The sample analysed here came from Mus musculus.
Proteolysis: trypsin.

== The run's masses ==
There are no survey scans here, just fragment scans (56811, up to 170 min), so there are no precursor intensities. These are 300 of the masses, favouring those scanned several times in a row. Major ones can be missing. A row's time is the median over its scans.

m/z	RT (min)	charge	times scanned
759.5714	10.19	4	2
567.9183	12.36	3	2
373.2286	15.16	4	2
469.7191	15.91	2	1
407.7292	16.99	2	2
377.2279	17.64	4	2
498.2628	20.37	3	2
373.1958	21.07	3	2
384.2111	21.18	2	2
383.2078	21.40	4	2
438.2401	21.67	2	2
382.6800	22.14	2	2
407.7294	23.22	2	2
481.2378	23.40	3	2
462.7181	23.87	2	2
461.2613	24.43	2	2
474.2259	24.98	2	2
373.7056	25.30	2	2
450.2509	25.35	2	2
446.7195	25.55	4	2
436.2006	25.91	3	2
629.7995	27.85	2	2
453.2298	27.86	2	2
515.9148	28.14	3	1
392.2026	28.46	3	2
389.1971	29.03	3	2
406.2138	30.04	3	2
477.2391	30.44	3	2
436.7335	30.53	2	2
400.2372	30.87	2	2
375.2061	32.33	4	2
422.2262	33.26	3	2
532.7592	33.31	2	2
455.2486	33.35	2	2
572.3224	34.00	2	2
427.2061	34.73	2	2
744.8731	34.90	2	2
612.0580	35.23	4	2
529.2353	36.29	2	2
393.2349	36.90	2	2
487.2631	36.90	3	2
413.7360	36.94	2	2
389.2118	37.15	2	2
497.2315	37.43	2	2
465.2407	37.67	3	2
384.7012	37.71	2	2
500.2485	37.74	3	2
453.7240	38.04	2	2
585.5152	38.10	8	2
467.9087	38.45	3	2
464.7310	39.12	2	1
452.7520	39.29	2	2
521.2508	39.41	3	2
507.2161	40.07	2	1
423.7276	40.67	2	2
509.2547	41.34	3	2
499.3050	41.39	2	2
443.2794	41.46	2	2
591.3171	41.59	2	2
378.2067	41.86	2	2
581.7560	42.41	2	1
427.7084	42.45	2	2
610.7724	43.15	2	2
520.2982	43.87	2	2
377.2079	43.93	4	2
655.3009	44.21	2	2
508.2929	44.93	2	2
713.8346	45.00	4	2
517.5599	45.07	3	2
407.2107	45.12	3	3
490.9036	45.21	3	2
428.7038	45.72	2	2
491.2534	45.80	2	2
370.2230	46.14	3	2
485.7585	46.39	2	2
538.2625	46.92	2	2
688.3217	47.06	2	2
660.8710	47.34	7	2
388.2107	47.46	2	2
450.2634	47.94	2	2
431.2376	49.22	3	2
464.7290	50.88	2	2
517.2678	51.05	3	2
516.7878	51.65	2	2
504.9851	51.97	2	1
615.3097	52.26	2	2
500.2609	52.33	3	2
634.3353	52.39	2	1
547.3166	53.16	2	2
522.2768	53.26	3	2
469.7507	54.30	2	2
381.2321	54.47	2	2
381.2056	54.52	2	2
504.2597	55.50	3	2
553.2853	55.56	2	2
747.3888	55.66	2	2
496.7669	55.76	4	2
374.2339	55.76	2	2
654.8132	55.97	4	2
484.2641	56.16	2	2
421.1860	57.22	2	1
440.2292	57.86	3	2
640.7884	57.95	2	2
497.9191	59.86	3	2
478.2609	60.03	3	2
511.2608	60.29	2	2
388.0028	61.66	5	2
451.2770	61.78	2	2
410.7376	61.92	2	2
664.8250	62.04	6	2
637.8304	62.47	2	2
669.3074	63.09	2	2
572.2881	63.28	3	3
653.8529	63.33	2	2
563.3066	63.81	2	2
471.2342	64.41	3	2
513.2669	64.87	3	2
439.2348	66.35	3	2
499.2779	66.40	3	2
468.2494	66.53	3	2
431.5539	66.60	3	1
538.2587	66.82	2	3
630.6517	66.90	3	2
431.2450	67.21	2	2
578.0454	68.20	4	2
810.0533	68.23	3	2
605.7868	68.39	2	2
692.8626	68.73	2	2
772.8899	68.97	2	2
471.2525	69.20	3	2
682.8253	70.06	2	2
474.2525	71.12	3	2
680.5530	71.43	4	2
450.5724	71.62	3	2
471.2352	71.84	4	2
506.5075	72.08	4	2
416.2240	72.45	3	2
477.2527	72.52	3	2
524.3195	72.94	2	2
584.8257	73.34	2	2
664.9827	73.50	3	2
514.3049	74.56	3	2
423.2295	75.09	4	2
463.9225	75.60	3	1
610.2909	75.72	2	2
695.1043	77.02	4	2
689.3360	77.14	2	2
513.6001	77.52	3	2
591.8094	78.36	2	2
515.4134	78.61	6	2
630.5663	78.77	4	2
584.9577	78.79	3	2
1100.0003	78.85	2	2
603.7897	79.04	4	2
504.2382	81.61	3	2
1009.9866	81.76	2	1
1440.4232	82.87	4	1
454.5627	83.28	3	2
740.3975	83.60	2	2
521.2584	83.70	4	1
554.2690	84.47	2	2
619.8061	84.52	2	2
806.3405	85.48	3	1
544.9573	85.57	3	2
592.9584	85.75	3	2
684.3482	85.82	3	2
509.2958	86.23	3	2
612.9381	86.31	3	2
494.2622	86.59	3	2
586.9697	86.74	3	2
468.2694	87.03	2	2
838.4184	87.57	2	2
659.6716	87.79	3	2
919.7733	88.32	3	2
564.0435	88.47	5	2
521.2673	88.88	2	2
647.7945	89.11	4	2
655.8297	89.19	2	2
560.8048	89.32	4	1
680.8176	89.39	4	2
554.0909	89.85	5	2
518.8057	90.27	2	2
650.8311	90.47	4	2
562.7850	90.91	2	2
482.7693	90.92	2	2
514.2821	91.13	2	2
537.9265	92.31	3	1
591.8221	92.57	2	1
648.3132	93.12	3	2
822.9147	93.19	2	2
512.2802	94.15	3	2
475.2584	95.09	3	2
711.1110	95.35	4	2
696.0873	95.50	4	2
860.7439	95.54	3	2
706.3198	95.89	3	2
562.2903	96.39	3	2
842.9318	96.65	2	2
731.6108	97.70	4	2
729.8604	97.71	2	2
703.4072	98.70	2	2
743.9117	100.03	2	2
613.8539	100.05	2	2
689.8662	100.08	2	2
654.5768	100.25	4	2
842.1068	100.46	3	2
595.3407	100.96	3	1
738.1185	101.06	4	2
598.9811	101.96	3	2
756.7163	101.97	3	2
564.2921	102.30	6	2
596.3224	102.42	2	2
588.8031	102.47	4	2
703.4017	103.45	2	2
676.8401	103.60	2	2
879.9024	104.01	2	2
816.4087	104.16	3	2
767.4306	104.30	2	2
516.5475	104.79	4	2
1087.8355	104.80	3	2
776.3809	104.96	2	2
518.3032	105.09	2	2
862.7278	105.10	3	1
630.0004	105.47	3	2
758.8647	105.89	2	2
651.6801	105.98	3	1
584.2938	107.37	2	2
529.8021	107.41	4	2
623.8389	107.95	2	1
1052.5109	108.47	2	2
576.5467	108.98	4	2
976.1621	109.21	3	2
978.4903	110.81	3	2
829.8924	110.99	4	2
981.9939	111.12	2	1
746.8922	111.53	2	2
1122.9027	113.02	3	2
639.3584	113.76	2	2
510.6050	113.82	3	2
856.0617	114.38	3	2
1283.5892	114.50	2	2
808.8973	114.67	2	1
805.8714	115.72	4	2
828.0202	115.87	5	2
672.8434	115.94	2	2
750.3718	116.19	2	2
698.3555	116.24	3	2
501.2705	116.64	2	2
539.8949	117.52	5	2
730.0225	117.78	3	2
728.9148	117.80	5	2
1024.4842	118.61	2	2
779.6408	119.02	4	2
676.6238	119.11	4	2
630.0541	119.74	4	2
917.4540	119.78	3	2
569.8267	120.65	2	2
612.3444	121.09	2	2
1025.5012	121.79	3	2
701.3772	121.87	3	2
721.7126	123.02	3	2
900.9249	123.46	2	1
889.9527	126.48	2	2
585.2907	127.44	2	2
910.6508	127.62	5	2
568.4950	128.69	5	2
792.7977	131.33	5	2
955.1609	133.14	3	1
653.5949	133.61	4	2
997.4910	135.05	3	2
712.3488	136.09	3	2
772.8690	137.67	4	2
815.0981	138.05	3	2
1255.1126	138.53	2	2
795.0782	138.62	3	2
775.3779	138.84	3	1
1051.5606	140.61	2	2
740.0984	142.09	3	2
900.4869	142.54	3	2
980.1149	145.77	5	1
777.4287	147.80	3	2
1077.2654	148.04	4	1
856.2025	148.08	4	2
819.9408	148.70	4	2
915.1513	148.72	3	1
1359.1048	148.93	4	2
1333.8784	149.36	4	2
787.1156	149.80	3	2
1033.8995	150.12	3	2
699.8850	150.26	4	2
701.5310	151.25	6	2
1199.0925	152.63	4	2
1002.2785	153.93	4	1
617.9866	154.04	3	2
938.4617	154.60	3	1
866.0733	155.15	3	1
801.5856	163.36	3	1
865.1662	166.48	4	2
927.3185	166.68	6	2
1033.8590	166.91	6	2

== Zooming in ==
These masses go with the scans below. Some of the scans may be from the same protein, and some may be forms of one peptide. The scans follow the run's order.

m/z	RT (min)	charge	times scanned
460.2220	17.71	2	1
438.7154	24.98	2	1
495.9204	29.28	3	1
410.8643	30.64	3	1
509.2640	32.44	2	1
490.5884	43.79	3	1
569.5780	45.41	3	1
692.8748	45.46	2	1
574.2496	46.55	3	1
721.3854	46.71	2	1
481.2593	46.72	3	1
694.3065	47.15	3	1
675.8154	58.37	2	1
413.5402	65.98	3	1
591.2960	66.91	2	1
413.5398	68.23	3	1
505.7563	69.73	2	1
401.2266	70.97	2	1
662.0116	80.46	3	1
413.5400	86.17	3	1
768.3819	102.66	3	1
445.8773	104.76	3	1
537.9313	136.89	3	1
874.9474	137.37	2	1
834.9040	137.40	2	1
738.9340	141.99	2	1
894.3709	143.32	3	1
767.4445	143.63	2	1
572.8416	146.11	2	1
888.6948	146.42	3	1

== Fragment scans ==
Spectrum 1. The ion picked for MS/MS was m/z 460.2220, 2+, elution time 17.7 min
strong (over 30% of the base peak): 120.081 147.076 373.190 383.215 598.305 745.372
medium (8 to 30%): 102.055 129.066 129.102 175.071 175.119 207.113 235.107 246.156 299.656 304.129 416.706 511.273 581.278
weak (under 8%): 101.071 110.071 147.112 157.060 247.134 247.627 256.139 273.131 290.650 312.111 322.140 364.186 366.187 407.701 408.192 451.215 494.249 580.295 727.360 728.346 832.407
Potential peptides:
1) SSFSQHAR [0.99]
From: Prelamin-A/C (Lmna, P48678)
Annotated peaks:
imm(F): 120.081
y5: 598.305
y6: 745.372
y6(2+): 373.190
y3: 383.215
a2: 147.076
y4: 511.273
y1: 175.119
b2: 175.071
internal SF-CO: 207.113
y7(2+): 416.706
y2: 246.156
b3-H2O: 304.129
y5(2+): 299.656
internal SF: 235.107
y5-NH3: 581.278
imm(H): 110.071
y7: 832.407
y6-H2O(2+): 364.186
precursor-H2O(2+): 451.215
y6-NH3: 728.346
imm(Q): 101.071
y7-H2O(2+): 407.701
y4-NH3: 494.249
y6-H2O: 727.360
y5-H2O: 580.295
y3-NH3: 366.187
y5-H2O(2+): 290.650
y4(2+): 256.139
b3: 322.140
b2-H2O: 157.060
y7-NH3(2+): 408.192
y4-NH3(2+): 247.627

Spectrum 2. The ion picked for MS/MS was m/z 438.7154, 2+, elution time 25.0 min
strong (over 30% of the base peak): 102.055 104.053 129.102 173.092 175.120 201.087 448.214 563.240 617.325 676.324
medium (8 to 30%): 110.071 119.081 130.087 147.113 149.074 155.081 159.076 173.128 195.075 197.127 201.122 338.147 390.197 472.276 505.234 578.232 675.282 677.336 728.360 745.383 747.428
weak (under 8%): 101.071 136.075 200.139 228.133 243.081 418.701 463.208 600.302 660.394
Potential peptides:
1) MQNLNEK [0.98]
From: Inhibitor of nuclear factor kappa-B kinase-interacting protein (Ikbip, Q9DBZ1)
Annotated peaks:
imm(M): 104.053
y1-H2O: 129.102
imm(E): 102.055
y5: 617.325
y1: 147.113
y1-NH3: 130.087
y6-NH3: 728.360
y3: 390.197
y6: 745.383
imm(Q): 101.071
b2-NH3: 243.081
y5-NH3: 600.302

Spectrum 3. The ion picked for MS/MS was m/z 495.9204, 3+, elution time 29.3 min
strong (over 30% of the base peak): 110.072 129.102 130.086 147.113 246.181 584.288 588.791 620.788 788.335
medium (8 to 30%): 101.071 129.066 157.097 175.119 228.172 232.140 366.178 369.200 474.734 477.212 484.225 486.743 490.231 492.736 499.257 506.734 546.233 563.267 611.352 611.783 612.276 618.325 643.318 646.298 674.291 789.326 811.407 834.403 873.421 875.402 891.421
Potential peptides:
1) VRENM(+15.99)TQHLDVK [0.99]
From: Calcium-transporting ATPase (Atp2b4, E9Q828)
Annotated peaks:
y1-H2O: 129.102
y2: 246.181
y1: 147.113
imm(H): 110.072
b10(2+): 620.788
y1-NH3: 130.086
imm(Q): 101.071
b7-CH4SO: 811.407
b7: 875.402
internal HLD: 366.178
b10-NH3(2+): 612.276
b8(2+): 506.734
b4: 499.257
y5: 611.352
y2-H2O: 228.172
b5: 646.298
b10-H2O(2+): 611.783

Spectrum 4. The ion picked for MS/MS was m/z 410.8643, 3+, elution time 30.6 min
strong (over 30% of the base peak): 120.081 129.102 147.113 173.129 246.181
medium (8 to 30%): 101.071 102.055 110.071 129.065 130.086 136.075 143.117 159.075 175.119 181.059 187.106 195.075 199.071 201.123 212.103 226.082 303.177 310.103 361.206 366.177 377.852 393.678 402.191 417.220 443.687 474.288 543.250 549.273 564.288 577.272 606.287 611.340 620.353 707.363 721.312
Compared with scan 3, the neutral mass is about 255.17 Da lighter. The peaks in common include scan 3's y1, y2 and y5.
Potential peptides:
1) ENM(+15.99)TQHLDVK [0.99]
From: Calcium-transporting ATPase (Atp2b4, E9Q828)
Annotated peaks:
y1-H2O: 129.102
y2: 246.181
y1: 147.113
y1-NH3: 130.086
imm(H): 110.071
a1: 102.055
b2-H2O: 226.082
y3: 361.206
internal HLD: 366.177
imm(Q): 101.071
y4: 474.288
y5: 611.340

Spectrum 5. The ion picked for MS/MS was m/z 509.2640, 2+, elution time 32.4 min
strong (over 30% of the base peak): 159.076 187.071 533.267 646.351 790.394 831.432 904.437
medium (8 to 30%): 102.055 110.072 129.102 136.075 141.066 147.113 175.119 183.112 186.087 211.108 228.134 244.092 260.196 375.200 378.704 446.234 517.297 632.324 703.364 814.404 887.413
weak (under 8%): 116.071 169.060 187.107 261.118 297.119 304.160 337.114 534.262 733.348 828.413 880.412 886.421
Potential peptides:
1) INSADQEIK [0.99]
From: Inhibitor of nuclear factor kappa-B kinase-interacting protein (Ikbip, Q9DBZ1)
Annotated peaks:
y7: 790.394
y8: 904.437
y1-H2O: 129.102
b2: 228.134
y1: 147.113
y5: 632.324
b2-NH3: 211.108
y8-NH3: 887.413
y2: 260.196
y6: 703.364
imm(E): 102.055
y4: 517.297
y8-H2O: 886.421

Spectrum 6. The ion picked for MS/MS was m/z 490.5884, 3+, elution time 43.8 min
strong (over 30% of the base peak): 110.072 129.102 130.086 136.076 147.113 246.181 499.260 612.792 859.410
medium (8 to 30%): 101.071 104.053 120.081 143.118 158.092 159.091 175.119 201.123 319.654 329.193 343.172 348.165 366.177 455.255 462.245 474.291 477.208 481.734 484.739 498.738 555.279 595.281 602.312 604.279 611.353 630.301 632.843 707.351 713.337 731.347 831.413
Compared with scan 3, the neutral mass is about 16.00 Da lighter. The peaks in common include scan 3's b4, y1, y2 and y5. Moved by the same mass, divided by the ion's charge: scan 3's b5 to 630.301, b7 to 859.410, b8(2+) to 498.738, b10(2+) to 612.792.
Potential peptides:
1) VRENMTQHLDVK [0.99]
From: Calcium-transporting ATPase (Atp2b4, E9Q828)
Annotated peaks:
b10(2+): 612.792
y1-H2O: 129.102
imm(H): 110.072
y2: 246.181
y1: 147.113
b7: 859.410
y1-NH3: 130.086
b4: 499.260
b8(2+): 498.738
b6(2+): 366.177
b2-NH3(2+): 120.081
b5: 630.301
b10-NH3(2+): 604.279
imm(Q): 101.071
y5: 611.353
b6: 731.347
a7: 831.413
imm(M): 104.053
b6-H2O: 713.337
b9(2+): 555.279
y4: 474.291

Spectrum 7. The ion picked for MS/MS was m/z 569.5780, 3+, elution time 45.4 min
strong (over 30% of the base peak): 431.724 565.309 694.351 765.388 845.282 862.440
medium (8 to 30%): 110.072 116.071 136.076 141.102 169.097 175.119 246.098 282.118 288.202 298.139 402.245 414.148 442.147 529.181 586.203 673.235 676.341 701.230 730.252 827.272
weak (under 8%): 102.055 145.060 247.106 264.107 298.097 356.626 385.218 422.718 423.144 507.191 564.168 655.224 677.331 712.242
Potential peptides:
1) GSHC(+57.02)SGSGDPAEYNLR [0.99]
From: Prelamin-A/C (Lmna, P48678)
Annotated peaks:
y5: 694.351
y6: 765.388
y4: 565.309
b9: 845.282
y7: 862.440
y7(2+): 431.724
internal PA-CO: 141.102
internal PA: 169.097
y1: 175.119
b3: 282.118
y3: 402.245
b4: 442.147
b9-H2O: 827.272
b8: 730.252
imm(H): 110.072
y5-H2O: 676.341
internal PAE: 298.139
imm(Y): 136.076
b6: 586.203
b5: 529.181
y2: 288.202
b7: 673.235
b3-H2O: 264.107
b9(2+): 423.144
y3-NH3: 385.218
b2: 145.060
b11(2+): 507.191
y7-H2O(2+): 422.718
y5-NH3: 677.331
b8-H2O: 712.242
internal HC(+57.02): 298.097
imm(E): 102.055
b8-H2O(2+): 356.626
b7-H2O: 655.224

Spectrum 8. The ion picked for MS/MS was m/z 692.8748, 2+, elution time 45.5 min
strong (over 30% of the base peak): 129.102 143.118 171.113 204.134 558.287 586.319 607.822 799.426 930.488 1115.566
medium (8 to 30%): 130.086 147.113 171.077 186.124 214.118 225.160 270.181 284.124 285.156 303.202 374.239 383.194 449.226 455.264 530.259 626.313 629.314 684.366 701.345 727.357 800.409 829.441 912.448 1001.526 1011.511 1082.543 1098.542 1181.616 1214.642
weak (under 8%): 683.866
Potential peptides:
1) GIVNATKDPDAVGK [0.99]
From: NADH dehydrogenase [ubiquinone] 1 alpha subcomplex subunit 9, mitochondrial (Ndufa9, Q9DC69)
Annotated peaks:
y6: 586.319
y2: 204.134
a2: 143.118
b2: 171.113
y12(2+): 607.822
y9: 930.488
b8: 799.426
y11: 1115.566
y1-H2O: 129.102
y11(2+): 558.287
y4: 374.239
y7: 701.345
y10: 1001.526
internal VN: 214.118
y3: 303.202
y1: 147.113
y8: 829.441
y2-H2O: 186.124
b3: 270.181
b11: 1082.543
b10: 1011.511
y1-NH3: 130.086
b12: 1181.616
internal PDAV: 383.194
precursor-NH3(2+): 684.366
b5: 455.264
internal PDA: 284.124
y12: 1214.642
internal VNA: 285.156
y11-NH3: 1098.542
precursor-H2O(2+): 683.866

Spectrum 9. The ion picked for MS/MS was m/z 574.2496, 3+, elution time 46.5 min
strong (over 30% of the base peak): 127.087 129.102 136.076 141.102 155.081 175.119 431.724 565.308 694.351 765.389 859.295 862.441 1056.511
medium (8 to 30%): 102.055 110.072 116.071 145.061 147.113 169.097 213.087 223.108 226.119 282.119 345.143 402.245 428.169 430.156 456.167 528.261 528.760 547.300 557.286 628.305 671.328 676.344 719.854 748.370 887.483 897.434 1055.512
Against scan 7, the neutral mass is about 14.01 Da heavier. Recurring here: scan 7's b3, y1, y3, y4, y5, y6, y7 and y7(2+). Moved by the same mass, divided by the ion's charge: scan 7's b4 to 456.167, b9 to 859.295, b9(2+) to 430.156.
Potential peptides:
1) GSHC(+71.04)SGSGDPAEYNLR [0.90]
From: Prelamin-A/C (Lmna, P48678)
Annotated peaks:
y5: 694.351
y6: 765.389
y4: 565.308
imm(Y): 136.076
y7: 862.441
b9: 859.295
y7(2+): 431.724
y1: 175.119
internal PA-CO: 141.102
internal PA: 169.097
b3: 282.119
b2: 145.061
imm(H): 110.072
y3: 402.245
b4: 456.167
y4-H2O: 547.300
internal DP: 213.087
imm(E): 102.055
b9(2+): 430.156
y5-H2O: 676.344
a4: 428.169

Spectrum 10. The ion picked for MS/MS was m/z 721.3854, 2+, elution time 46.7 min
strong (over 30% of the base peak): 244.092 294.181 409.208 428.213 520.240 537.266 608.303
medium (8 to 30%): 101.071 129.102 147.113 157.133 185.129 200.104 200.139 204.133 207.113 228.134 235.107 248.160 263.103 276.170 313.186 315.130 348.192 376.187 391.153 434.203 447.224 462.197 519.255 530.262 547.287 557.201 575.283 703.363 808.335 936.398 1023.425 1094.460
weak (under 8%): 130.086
Potential peptides: none found

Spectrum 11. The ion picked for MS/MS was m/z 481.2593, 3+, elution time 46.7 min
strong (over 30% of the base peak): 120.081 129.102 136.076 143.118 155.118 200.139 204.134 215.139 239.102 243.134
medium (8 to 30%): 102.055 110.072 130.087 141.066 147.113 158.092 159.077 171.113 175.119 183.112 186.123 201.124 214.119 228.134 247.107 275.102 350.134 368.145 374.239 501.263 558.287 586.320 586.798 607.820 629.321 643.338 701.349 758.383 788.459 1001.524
Potential peptides: no peptide assigned

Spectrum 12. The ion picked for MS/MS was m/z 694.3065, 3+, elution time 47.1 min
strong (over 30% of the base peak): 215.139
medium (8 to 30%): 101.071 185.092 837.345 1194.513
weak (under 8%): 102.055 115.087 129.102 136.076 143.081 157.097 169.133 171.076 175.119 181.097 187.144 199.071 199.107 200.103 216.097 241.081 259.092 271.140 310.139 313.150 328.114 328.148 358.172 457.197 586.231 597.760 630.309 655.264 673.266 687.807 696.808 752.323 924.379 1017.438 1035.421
Potential peptides:
1) AAQSPQQHSSGDPTEEESPV [0.90]
From: Monocarboxylate transporter 1 (Slc16a1, P53986)
Annotated peaks:
y2: 215.139
b12: 1194.513
imm(Q): 101.071
internal SP: 185.092
b3: 271.140
imm(E): 102.055
b2: 143.081
b4: 358.172
a2: 115.087
internal EE-H2O: 241.081
internal EE: 259.092
internal PTEEES: 673.266
b14-H2O(2+): 687.807
b15-H2O(2+): 752.323
internal QS: 216.097
internal PTE-H2O: 310.139
internal PT-H2O: 181.097
internal SP-CO: 157.097
b12(2+): 597.760
internal PT: 199.107
b14(2+): 696.808
internal PTE: 328.148
internal PTEEE: 586.231
internal QSP: 313.150
internal AQ: 200.103

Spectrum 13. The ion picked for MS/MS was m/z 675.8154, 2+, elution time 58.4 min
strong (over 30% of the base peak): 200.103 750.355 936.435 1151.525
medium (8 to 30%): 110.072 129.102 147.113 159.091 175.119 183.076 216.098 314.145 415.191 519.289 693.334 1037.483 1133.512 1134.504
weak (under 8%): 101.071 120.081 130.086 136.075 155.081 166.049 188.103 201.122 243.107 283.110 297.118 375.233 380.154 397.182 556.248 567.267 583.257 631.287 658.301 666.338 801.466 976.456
Potential peptides:
1) AQNTWGC(+71.04)GSSLR [0.90]
From: Prelamin-A/C (Lmna, P48678)
Annotated peaks:
y7: 750.355
y8: 936.435
y10: 1151.525
b2: 200.103
y9: 1037.483
b2-NH3: 183.076
y5: 519.289
y6: 693.334
y1: 175.119
y10-NH3: 1134.504
internal NT: 216.098
b4: 415.191
y10-H2O: 1133.512
imm(W): 159.091
b3: 314.145
b4-H2O: 397.182
b3-NH3: 297.118
internal NT-CO: 188.103
y3: 375.233
imm(Q): 101.071
y11-H2O(2+): 631.287
b5-H2O: 583.257
internal SL: 201.122
internal QN: 243.107

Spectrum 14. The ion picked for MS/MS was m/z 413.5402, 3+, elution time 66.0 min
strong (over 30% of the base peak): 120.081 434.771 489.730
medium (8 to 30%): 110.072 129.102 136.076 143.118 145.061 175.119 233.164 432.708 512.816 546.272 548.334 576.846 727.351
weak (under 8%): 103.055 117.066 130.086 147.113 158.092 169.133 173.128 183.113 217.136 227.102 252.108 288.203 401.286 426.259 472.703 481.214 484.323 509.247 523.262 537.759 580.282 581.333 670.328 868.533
Potential peptides: unassigned

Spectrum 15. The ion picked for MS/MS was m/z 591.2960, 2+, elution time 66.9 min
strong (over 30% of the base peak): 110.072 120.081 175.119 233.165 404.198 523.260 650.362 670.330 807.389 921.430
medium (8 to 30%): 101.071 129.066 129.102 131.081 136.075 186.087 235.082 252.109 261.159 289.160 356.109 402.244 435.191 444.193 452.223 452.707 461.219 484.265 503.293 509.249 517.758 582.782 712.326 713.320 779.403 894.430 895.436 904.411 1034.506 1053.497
Potential peptides:
1) FLNHFANYR [0.99]
From: NADH dehydrogenase [ubiquinone] 1 alpha subcomplex subunit 9, mitochondrial (Ndufa9, Q9DC69)
Annotated peaks:
y5: 670.330
imm(F): 120.081
y4: 523.260
a2: 233.165
y7: 921.430
y6(2+): 404.198
y6: 807.389
y1: 175.119
imm(H): 110.072
y7(2+): 461.219
y7-NH3(2+): 452.707
internal NH: 252.109
y8(2+): 517.758
y8-NH3(2+): 509.249
b2: 261.159
precursor-NH3(2+): 582.782
y3-NH3: 435.191
y3: 452.223
y7-NH3: 904.411
imm(Y): 136.075
y8: 1034.506
Another precursor seems to contribute: GAGTDEFTLNR/2 at m/z 590.78, with b2 129.066, b3 186.087, y2 289.160, y3 402.244, y4 503.293, y5 650.362, y6 779.403, y7 894.430

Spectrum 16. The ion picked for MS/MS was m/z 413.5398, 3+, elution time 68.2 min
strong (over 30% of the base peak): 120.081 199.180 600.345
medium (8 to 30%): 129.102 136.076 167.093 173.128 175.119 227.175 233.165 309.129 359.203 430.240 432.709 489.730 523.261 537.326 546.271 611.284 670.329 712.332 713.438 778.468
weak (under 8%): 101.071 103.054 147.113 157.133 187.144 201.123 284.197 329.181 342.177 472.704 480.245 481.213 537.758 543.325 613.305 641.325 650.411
Compared with scan 15, the neutral mass is about 57.02 Da heavier. Recurring here: scan 15's y1, y4 and y5. Moved by the same mass, divided by the ion's charge: scan 15's y6(2+) to 432.709, y7(2+) to 489.730, y8(2+) to 546.271.
Potential peptides:
1) FLNH(+57.02)FANYR [0.90]
From: NADH dehydrogenase [ubiquinone] 1 alpha subcomplex subunit 9, mitochondrial (Ndufa9, Q9DC69)
Annotated peaks:
imm(F): 120.081
a2: 233.165
y5: 670.329
y6(2+): 432.709
y1: 175.119
y7(2+): 489.730
y4: 523.261
imm(Y): 136.076
y8(2+): 546.271
y7-NH3(2+): 481.213
y8-NH3(2+): 537.758

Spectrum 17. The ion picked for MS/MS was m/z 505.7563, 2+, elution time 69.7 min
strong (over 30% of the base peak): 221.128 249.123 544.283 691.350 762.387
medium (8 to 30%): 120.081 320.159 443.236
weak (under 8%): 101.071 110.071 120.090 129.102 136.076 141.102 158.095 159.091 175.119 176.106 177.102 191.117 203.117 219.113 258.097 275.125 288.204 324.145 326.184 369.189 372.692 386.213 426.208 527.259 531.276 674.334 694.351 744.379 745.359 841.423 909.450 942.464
Potential peptides:
1) TFAFTGPNR [0.99]
From: NADH dehydrogenase [ubiquinone] 1 alpha subcomplex subunit 9, mitochondrial (Ndufa9, Q9DC69)
Annotated peaks:
a2: 221.128
y7: 762.387
b2: 249.123
y6: 691.350
y5: 544.283
imm(F): 120.081
y4: 443.236
b3: 320.159
y1: 175.119
internal FA-CO: 191.117
y3: 386.213
y4-NH3: 426.208
internal FA: 219.113
y8: 909.450
y7-NH3: 745.359
y5-NH3: 527.259
y3-NH3: 369.189
y7-H2O: 744.379
y7-H2O(2+): 372.692

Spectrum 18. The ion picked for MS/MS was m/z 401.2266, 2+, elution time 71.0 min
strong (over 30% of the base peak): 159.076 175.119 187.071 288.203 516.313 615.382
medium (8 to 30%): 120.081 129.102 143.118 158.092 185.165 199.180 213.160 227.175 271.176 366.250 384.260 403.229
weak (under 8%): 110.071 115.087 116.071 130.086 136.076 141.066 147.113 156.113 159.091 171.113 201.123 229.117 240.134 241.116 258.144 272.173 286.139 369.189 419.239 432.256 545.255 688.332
Potential peptides:
1) DAVLDLR [0.98]
From: Tapasin (Tapbp, Q9R233)
Annotated peaks:
y2: 288.203
y1: 175.119
a2: 159.076
y4: 516.313
b2: 187.071
y5: 615.382
y3: 403.229
internal VL-CO: 185.165
y2-NH3: 271.176
internal AV-CO: 143.118
y1-NH3: 158.092
internal VL: 213.160
b3: 286.139
internal LD-CO: 201.123
internal AV: 171.113
a3: 258.144
internal LD: 229.117

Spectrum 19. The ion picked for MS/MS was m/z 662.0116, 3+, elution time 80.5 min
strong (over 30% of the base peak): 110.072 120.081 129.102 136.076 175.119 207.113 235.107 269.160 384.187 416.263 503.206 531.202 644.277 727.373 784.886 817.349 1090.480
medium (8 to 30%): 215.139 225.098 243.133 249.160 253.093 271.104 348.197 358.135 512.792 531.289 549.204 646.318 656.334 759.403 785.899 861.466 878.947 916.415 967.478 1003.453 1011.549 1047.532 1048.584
Potential peptides: no peptide assigned
Seems to contain ions of: SFSSVSMQLSHD/2 at m/z 662.80, with b2 235.107, y2 271.104, y3 358.135, y7 817.349, y8 916.415, y9 1003.453, y10 1090.480

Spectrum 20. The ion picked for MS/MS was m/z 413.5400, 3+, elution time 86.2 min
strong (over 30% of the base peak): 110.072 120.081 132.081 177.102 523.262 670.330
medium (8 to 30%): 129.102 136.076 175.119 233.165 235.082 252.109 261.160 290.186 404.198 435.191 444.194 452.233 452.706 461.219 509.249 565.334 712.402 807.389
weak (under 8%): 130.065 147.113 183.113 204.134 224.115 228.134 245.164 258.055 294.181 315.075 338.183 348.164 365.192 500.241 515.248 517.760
Same precursor as scan 16, but 18 min later. A modification may sit on another residue here, which would move the fragments between the two sites. Recurring here: scan 16's y1, y4 and y5.
Potential peptides:
1) (+57.02)-FLNHFANYR [0.85]
From: NADH dehydrogenase [ubiquinone] 1 alpha subcomplex subunit 9, mitochondrial (Ndufa9, Q9DC69)
Annotated peaks:
imm(F): 120.081
a1: 177.102
y5: 670.330
y4: 523.262
imm(H): 110.072
y6(2+): 404.198
y1: 175.119
internal NH: 252.109
imm(Y): 136.076
y8-NH3(2+): 509.249
y7(2+): 461.219
a2: 290.186
y7-NH3(2+): 452.706
y6: 807.389
internal LNH: 365.192
internal NH-CO: 224.115
y2: 338.183
y8(2+): 517.760
internal LN: 228.134

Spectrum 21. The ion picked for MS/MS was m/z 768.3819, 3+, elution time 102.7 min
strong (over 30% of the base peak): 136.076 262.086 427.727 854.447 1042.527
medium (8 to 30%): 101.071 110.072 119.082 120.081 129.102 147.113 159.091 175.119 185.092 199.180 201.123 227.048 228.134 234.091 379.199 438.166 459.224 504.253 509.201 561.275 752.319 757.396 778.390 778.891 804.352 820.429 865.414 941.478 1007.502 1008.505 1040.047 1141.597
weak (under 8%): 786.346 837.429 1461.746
Potential peptides:
1) TC(+57.02)PSISSAISSAVTSPPVGNQSR [0.90]
From: Calcium-transporting ATPase (Atp2b4, E9Q828)
Annotated peaks:
y8: 854.447
y8(2+): 427.727
b2: 262.086
y10: 1042.527
y9: 941.478
y7: 757.396
y17-H2O(2+): 820.429
y1: 175.119
b8: 804.352
y11: 1141.597
a2: 234.091
y4: 504.253
imm(Q): 101.071
internal SI: 201.123
y7(2+): 379.199
internal PS: 185.092
y5: 561.275
y8-NH3: 837.429
b8-H2O: 786.346

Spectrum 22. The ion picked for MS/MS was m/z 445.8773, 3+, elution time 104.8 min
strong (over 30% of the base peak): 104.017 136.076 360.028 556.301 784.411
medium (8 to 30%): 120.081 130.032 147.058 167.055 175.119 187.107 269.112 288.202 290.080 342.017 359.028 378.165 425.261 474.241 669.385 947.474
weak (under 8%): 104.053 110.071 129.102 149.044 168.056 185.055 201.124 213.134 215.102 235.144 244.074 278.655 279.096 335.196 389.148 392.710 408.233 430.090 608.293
Potential peptides: unknown

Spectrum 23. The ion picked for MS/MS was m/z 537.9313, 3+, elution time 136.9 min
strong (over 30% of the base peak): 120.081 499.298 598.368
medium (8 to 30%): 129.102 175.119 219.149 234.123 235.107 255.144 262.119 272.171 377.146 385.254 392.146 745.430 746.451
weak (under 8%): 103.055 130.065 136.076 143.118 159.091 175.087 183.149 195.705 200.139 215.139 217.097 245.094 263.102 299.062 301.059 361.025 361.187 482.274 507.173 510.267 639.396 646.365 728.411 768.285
Potential peptides:
1) NFDFEDVFVNIPR [0.99]
From: NADH dehydrogenase [ubiquinone] 1 alpha subcomplex subunit 9, mitochondrial (Ndufa9, Q9DC69)
Annotated peaks:
imm(F): 120.081
y4: 499.298
y5: 598.368
y6: 745.430
y2: 272.171
y2-NH3: 255.144
b2: 262.119
a2: 234.123
y1: 175.119
b3: 377.146
internal FD-CO: 235.107
internal DFE: 392.146
y3: 385.254
y4-NH3: 482.274
internal DFED: 507.173
internal FD: 263.102
internal FVN: 361.187
b6: 768.285
b2-NH3: 245.094
y6-NH3: 728.411

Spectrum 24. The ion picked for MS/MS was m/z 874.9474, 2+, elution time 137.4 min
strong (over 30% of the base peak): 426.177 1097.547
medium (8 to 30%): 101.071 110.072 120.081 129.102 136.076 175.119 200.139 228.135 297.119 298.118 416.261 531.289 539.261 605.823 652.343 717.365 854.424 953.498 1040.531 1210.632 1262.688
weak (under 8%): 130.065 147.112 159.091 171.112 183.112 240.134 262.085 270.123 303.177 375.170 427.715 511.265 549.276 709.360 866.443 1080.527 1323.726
Potential peptides:
1) (-17.03)-QWQLLGSVHWDLQR [0.99]
From: Pre-B-cell leukemia transcription factor-interacting protein 1 (Pbxip1, Q3TVI8)
Annotated peaks:
b3: 426.177
y9: 1097.547
b4: 539.261
y6: 854.424
y10: 1210.632
y5: 717.365
y3: 416.261
b2: 298.118
imm(Q): 101.071
y1: 175.119
imm(H): 110.072
y4: 531.289
y8: 1040.531
y7: 953.498
y10(2+): 605.823
b5: 652.343
y11: 1323.726
y9(2+): 549.276
y9-NH3: 1080.527
imm(W): 159.091
a4: 511.265
b6: 709.360
a2: 270.123
internal LG: 171.112
precursor-NH3(2+): 866.443
y2: 303.177

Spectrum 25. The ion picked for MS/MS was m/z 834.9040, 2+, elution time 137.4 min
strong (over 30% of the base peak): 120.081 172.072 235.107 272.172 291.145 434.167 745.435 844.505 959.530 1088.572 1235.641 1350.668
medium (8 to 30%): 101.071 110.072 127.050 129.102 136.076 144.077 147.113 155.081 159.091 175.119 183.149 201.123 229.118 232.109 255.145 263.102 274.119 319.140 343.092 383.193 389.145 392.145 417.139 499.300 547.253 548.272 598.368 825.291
Relative to scan 23, the neutral mass is about 57.02 Da heavier. Shared peaks include that scan's y1, y2, y4, y5 and y6. Moved by the same mass: scan 23's b2 to 319.140, b3 to 434.167.
Potential peptides:
1) (+57.02)-NFDFEDVFVNIPR [0.85]
From: NADH dehydrogenase [ubiquinone] 1 alpha subcomplex subunit 9, mitochondrial (Ndufa9, Q9DC69)
Annotated peaks:
imm(F): 120.081
y11: 1350.668
a2: 291.145
y6: 745.435
internal FD-CO: 235.107
y8: 959.530
y2: 272.172
b3: 434.167
y9: 1088.572
y7: 844.505
b1: 172.072
y10: 1235.641
b3-NH3: 417.139
b2: 319.140
y4: 499.300
internal FD: 263.102
a1: 144.077
y5: 598.368
y1: 175.119
y2-NH3: 255.145
internal DFE: 392.145

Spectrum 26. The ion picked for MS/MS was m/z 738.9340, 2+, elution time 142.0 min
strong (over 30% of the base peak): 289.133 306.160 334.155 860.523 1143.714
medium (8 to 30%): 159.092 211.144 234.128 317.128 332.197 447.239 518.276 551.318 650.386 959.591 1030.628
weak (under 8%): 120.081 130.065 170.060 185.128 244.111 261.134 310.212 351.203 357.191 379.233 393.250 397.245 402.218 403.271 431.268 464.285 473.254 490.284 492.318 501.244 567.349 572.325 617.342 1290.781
Potential peptides:
1) WFLAVPLVSLGFK [0.99]
From: NADH dehydrogenase [ubiquinone] 1 alpha subcomplex subunit 9, mitochondrial (Ndufa9, Q9DC69)
Annotated peaks:
y8: 860.523
a2: 306.160
b2: 334.155
y11: 1143.714
imm(W): 159.092
y10: 1030.628
b3: 447.239
y5: 551.318
y9: 959.591
internal FLA: 332.197
b4: 518.276
internal PL: 211.144
y6: 650.386
y4: 464.285
internal VPL: 310.212
y3: 351.203
y12: 1290.781
internal PLVS: 397.245
internal LA: 185.128
internal PLVSLG: 567.349
b5: 617.342
internal FLAV: 431.268
imm(F): 120.081
a4: 490.284

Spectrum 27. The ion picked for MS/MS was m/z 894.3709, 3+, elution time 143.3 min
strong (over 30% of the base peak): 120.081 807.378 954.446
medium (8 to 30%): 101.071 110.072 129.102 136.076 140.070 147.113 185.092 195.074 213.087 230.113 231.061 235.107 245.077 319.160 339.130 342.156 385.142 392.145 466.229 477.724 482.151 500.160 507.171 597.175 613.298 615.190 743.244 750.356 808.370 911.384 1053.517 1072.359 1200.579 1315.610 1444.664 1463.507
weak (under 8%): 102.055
Potential peptides:
1) QTGDDDEVDDFEDFVFGHFFGDK [0.99]
From: Pre-B-cell leukemia transcription factor-interacting protein 1 (Pbxip1, Q3TVI8)
Annotated peaks:
imm(F): 120.081
y8: 954.446
y7: 807.378
y9: 1053.517
y5: 613.298
y4: 466.229
y11: 1315.610
y3: 319.160
y10: 1200.579
y6: 750.356
internal DFE: 392.145
y1-H2O: 129.102
internal DE: 245.077
b2: 230.113
internal DD: 231.061
b6-NH3: 615.190
b13-H2O: 1463.507
y1: 147.113
b7-H2O: 743.244
imm(H): 110.072
b2-NH3: 213.087
a1: 101.071
y12: 1444.664
y15(2+): 911.384
internal DDFE: 507.171
b5-NH3: 500.160
internal FGH: 342.156
y8(2+): 477.724
imm(E): 102.055

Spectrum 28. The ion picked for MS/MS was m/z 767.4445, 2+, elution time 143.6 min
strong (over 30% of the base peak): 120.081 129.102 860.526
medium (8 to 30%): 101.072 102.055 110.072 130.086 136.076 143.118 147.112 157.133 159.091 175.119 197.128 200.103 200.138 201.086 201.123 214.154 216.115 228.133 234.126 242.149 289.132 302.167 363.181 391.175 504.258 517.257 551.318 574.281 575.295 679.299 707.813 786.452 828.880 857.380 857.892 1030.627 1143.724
Compared with scan 26, the neutral mass is about 57.02 Da heavier. Shared peaks include scan 26's y5, y8 and y10. Moved by the same mass: scan 26's b2 to 391.175, b3 to 504.258, b4 to 575.295.
Potential peptides:
1) (+57.02)-WFLAVPLVSLGFK [0.75]
From: NADH dehydrogenase [ubiquinone] 1 alpha subcomplex subunit 9, mitochondrial (Ndufa9, Q9DC69), if the peptide is right
Annotated peaks:
y1-H2O: 129.102
imm(F): 120.081
y8: 860.526
a1: 216.115
a2: 363.181
imm(W): 159.091
y1-NH3: 130.086
b4: 575.295
b2: 391.175
b3: 504.258
y1: 147.112
y5: 551.318
y10: 1030.627

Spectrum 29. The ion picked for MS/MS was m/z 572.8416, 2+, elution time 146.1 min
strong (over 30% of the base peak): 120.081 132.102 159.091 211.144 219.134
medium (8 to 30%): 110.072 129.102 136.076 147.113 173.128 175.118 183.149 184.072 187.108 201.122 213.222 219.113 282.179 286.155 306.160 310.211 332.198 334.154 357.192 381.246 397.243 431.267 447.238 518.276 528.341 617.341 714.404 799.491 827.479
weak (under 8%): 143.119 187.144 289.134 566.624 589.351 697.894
Relative to scan 26, this peptide measures about 332.18 Da lighter. The peaks in common include that scan's b2, b3, b4 and b5. Moved by the same mass: that scan's y4 to 132.102 (y1 here), y5 to 219.134 (y2 here), y8 to 528.341 (y5 here).
Potential peptides:
1) WFLAVPLVSL [0.99]
From: NADH dehydrogenase [ubiquinone] 1 alpha subcomplex subunit 9, mitochondrial (Ndufa9, Q9DC69)
Annotated peaks:
y2: 219.134
internal PL: 211.144
imm(F): 120.081
y1: 132.102
imm(W): 159.091
internal VPL: 310.211
b5: 617.341
b4: 518.276
internal PL-CO: 183.149
b2: 334.154
a2: 306.160
y5: 528.341
b3: 447.238
b7: 827.479
internal FLA: 332.198
internal FLAV: 431.267
internal PLVS: 397.243
internal VS: 187.108
b6: 714.404
y2-H2O: 201.122
internal LAVP: 381.246
a5: 589.351

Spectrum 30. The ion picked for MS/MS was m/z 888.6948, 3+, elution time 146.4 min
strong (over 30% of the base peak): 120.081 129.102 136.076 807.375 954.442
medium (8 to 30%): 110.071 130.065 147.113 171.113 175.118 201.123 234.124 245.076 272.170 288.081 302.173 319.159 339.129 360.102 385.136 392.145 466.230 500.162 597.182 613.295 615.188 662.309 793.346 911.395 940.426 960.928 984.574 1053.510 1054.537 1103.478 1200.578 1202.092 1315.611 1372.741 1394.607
Against scan 27, this peptide measures about 17.03 Da lighter. Recurring here: scan 27's y4, y5, y7, y8, y9, y10, y11 and y15(2+).
Potential peptides:
1) (-17.03)-QTGDDDEVDDFEDFVFGHFFGDK [0.99]
From: Pre-B-cell leukemia transcription factor-interacting protein 1 (Pbxip1, Q3TVI8)
Annotated peaks:
imm(F): 120.081
y8: 954.442
y7: 807.375
y1-H2O: 129.102
y9: 1053.510
b4: 385.136
y4: 466.230
imm(H): 110.071
y11: 1315.611
internal DE: 245.076
y15(2+): 911.395
y10: 1200.578
internal GDD: 288.081
b5: 500.162
y16(2+): 960.928
b6-H2O: 597.182
y1: 147.113
y3: 319.159
y5: 613.295
b6: 615.188
internal DDE: 360.102
internal DFE: 392.145

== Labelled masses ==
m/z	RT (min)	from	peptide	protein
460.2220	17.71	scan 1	SSFSQHAR	Lmna
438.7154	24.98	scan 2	MQNLNEK	Ikbip
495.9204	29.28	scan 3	VRENM(+15.99)TQHLDVK	Atp2b4
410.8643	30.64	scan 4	ENM(+15.99)TQHLDVK	Atp2b4
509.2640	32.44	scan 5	INSADQEIK	Ikbip
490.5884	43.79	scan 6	VRENMTQHLDVK	Atp2b4
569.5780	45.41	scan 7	GSHC(+57.02)SGSGDPAEYNLR	Lmna
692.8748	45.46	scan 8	GIVNATKDPDAVGK	Ndufa9
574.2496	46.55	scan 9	GSHC(+71.04)SGSGDPAEYNLR	Lmna
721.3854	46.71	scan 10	unlabelled	-
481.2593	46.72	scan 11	unlabelled	-
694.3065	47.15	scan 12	AAQSPQQHSSGDPTEEESPV	Slc16a1
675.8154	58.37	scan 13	AQNTWGC(+71.04)GSSLR	Lmna
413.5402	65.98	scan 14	unlabelled	-
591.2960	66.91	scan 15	FLNHFANYR	Ndufa9
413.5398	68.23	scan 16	FLNH(+57.02)FANYR	Ndufa9
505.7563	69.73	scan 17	TFAFTGPNR	Ndufa9
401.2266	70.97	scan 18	DAVLDLR	Tapbp
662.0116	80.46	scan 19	unlabelled	-
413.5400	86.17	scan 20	(+57.02)-FLNHFANYR	Ndufa9
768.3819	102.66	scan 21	TC(+57.02)PSISSAISSAVTSPPVGNQSR	Atp2b4
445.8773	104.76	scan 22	unlabelled	-
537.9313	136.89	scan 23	NFDFEDVFVNIPR	Ndufa9
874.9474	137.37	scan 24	(-17.03)-QWQLLGSVHWDLQR	Pbxip1
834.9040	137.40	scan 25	(+57.02)-NFDFEDVFVNIPR	Ndufa9
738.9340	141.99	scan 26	WFLAVPLVSLGFK	Ndufa9
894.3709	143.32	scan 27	QTGDDDEVDDFEDFVFGHFFGDK	Pbxip1
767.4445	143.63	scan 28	(+57.02)-WFLAVPLVSLGFK (uncertain)	Ndufa9, if the peptide is right
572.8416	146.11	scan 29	WFLAVPLVSL	Ndufa9
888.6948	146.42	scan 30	(-17.03)-QTGDDDEVDDFEDFVFGHFFGDK	Pbxip1

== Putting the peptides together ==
- Scans 1, 7, 9 and 13: 3 peptides of Prelamin-A/C (Lmna, P48678). These scans cover residues 428-435, 516-527 and 569-584 of its 665 residues.
- Scans 2 and 5: 2 peptides of Inhibitor of nuclear factor kappa-B kinase-interacting protein (Ikbip, Q9DBZ1). These scans cover residues 142-148 and 185-193 of its 373 residues.
- Scans 3, 4, 6 and 21: 3 peptides of Calcium-transporting ATPase (Atp2b4, E9Q828). These scans cover residues 1120-1131 and 1146-1168 of its 1172 residues.
- Scans 8, 15, 16, 17, 20, 23, 25, 26 and 29: 6 peptides of NADH dehydrogenase [ubiquinone] 1 alpha subcomplex subunit 9, mitochondrial (Ndufa9, Q9DC69). These scans cover residues 138-150, 213-234 and 248-270 of its 377 residues. Scan 28 may belong here too.
- Scans 24, 27 and 30: 2 peptides of Pre-B-cell leukemia transcription factor-interacting protein 1 (Pbxip1, Q3TVI8). These scans cover residues 401-414 and 670-692 of its 727 residues.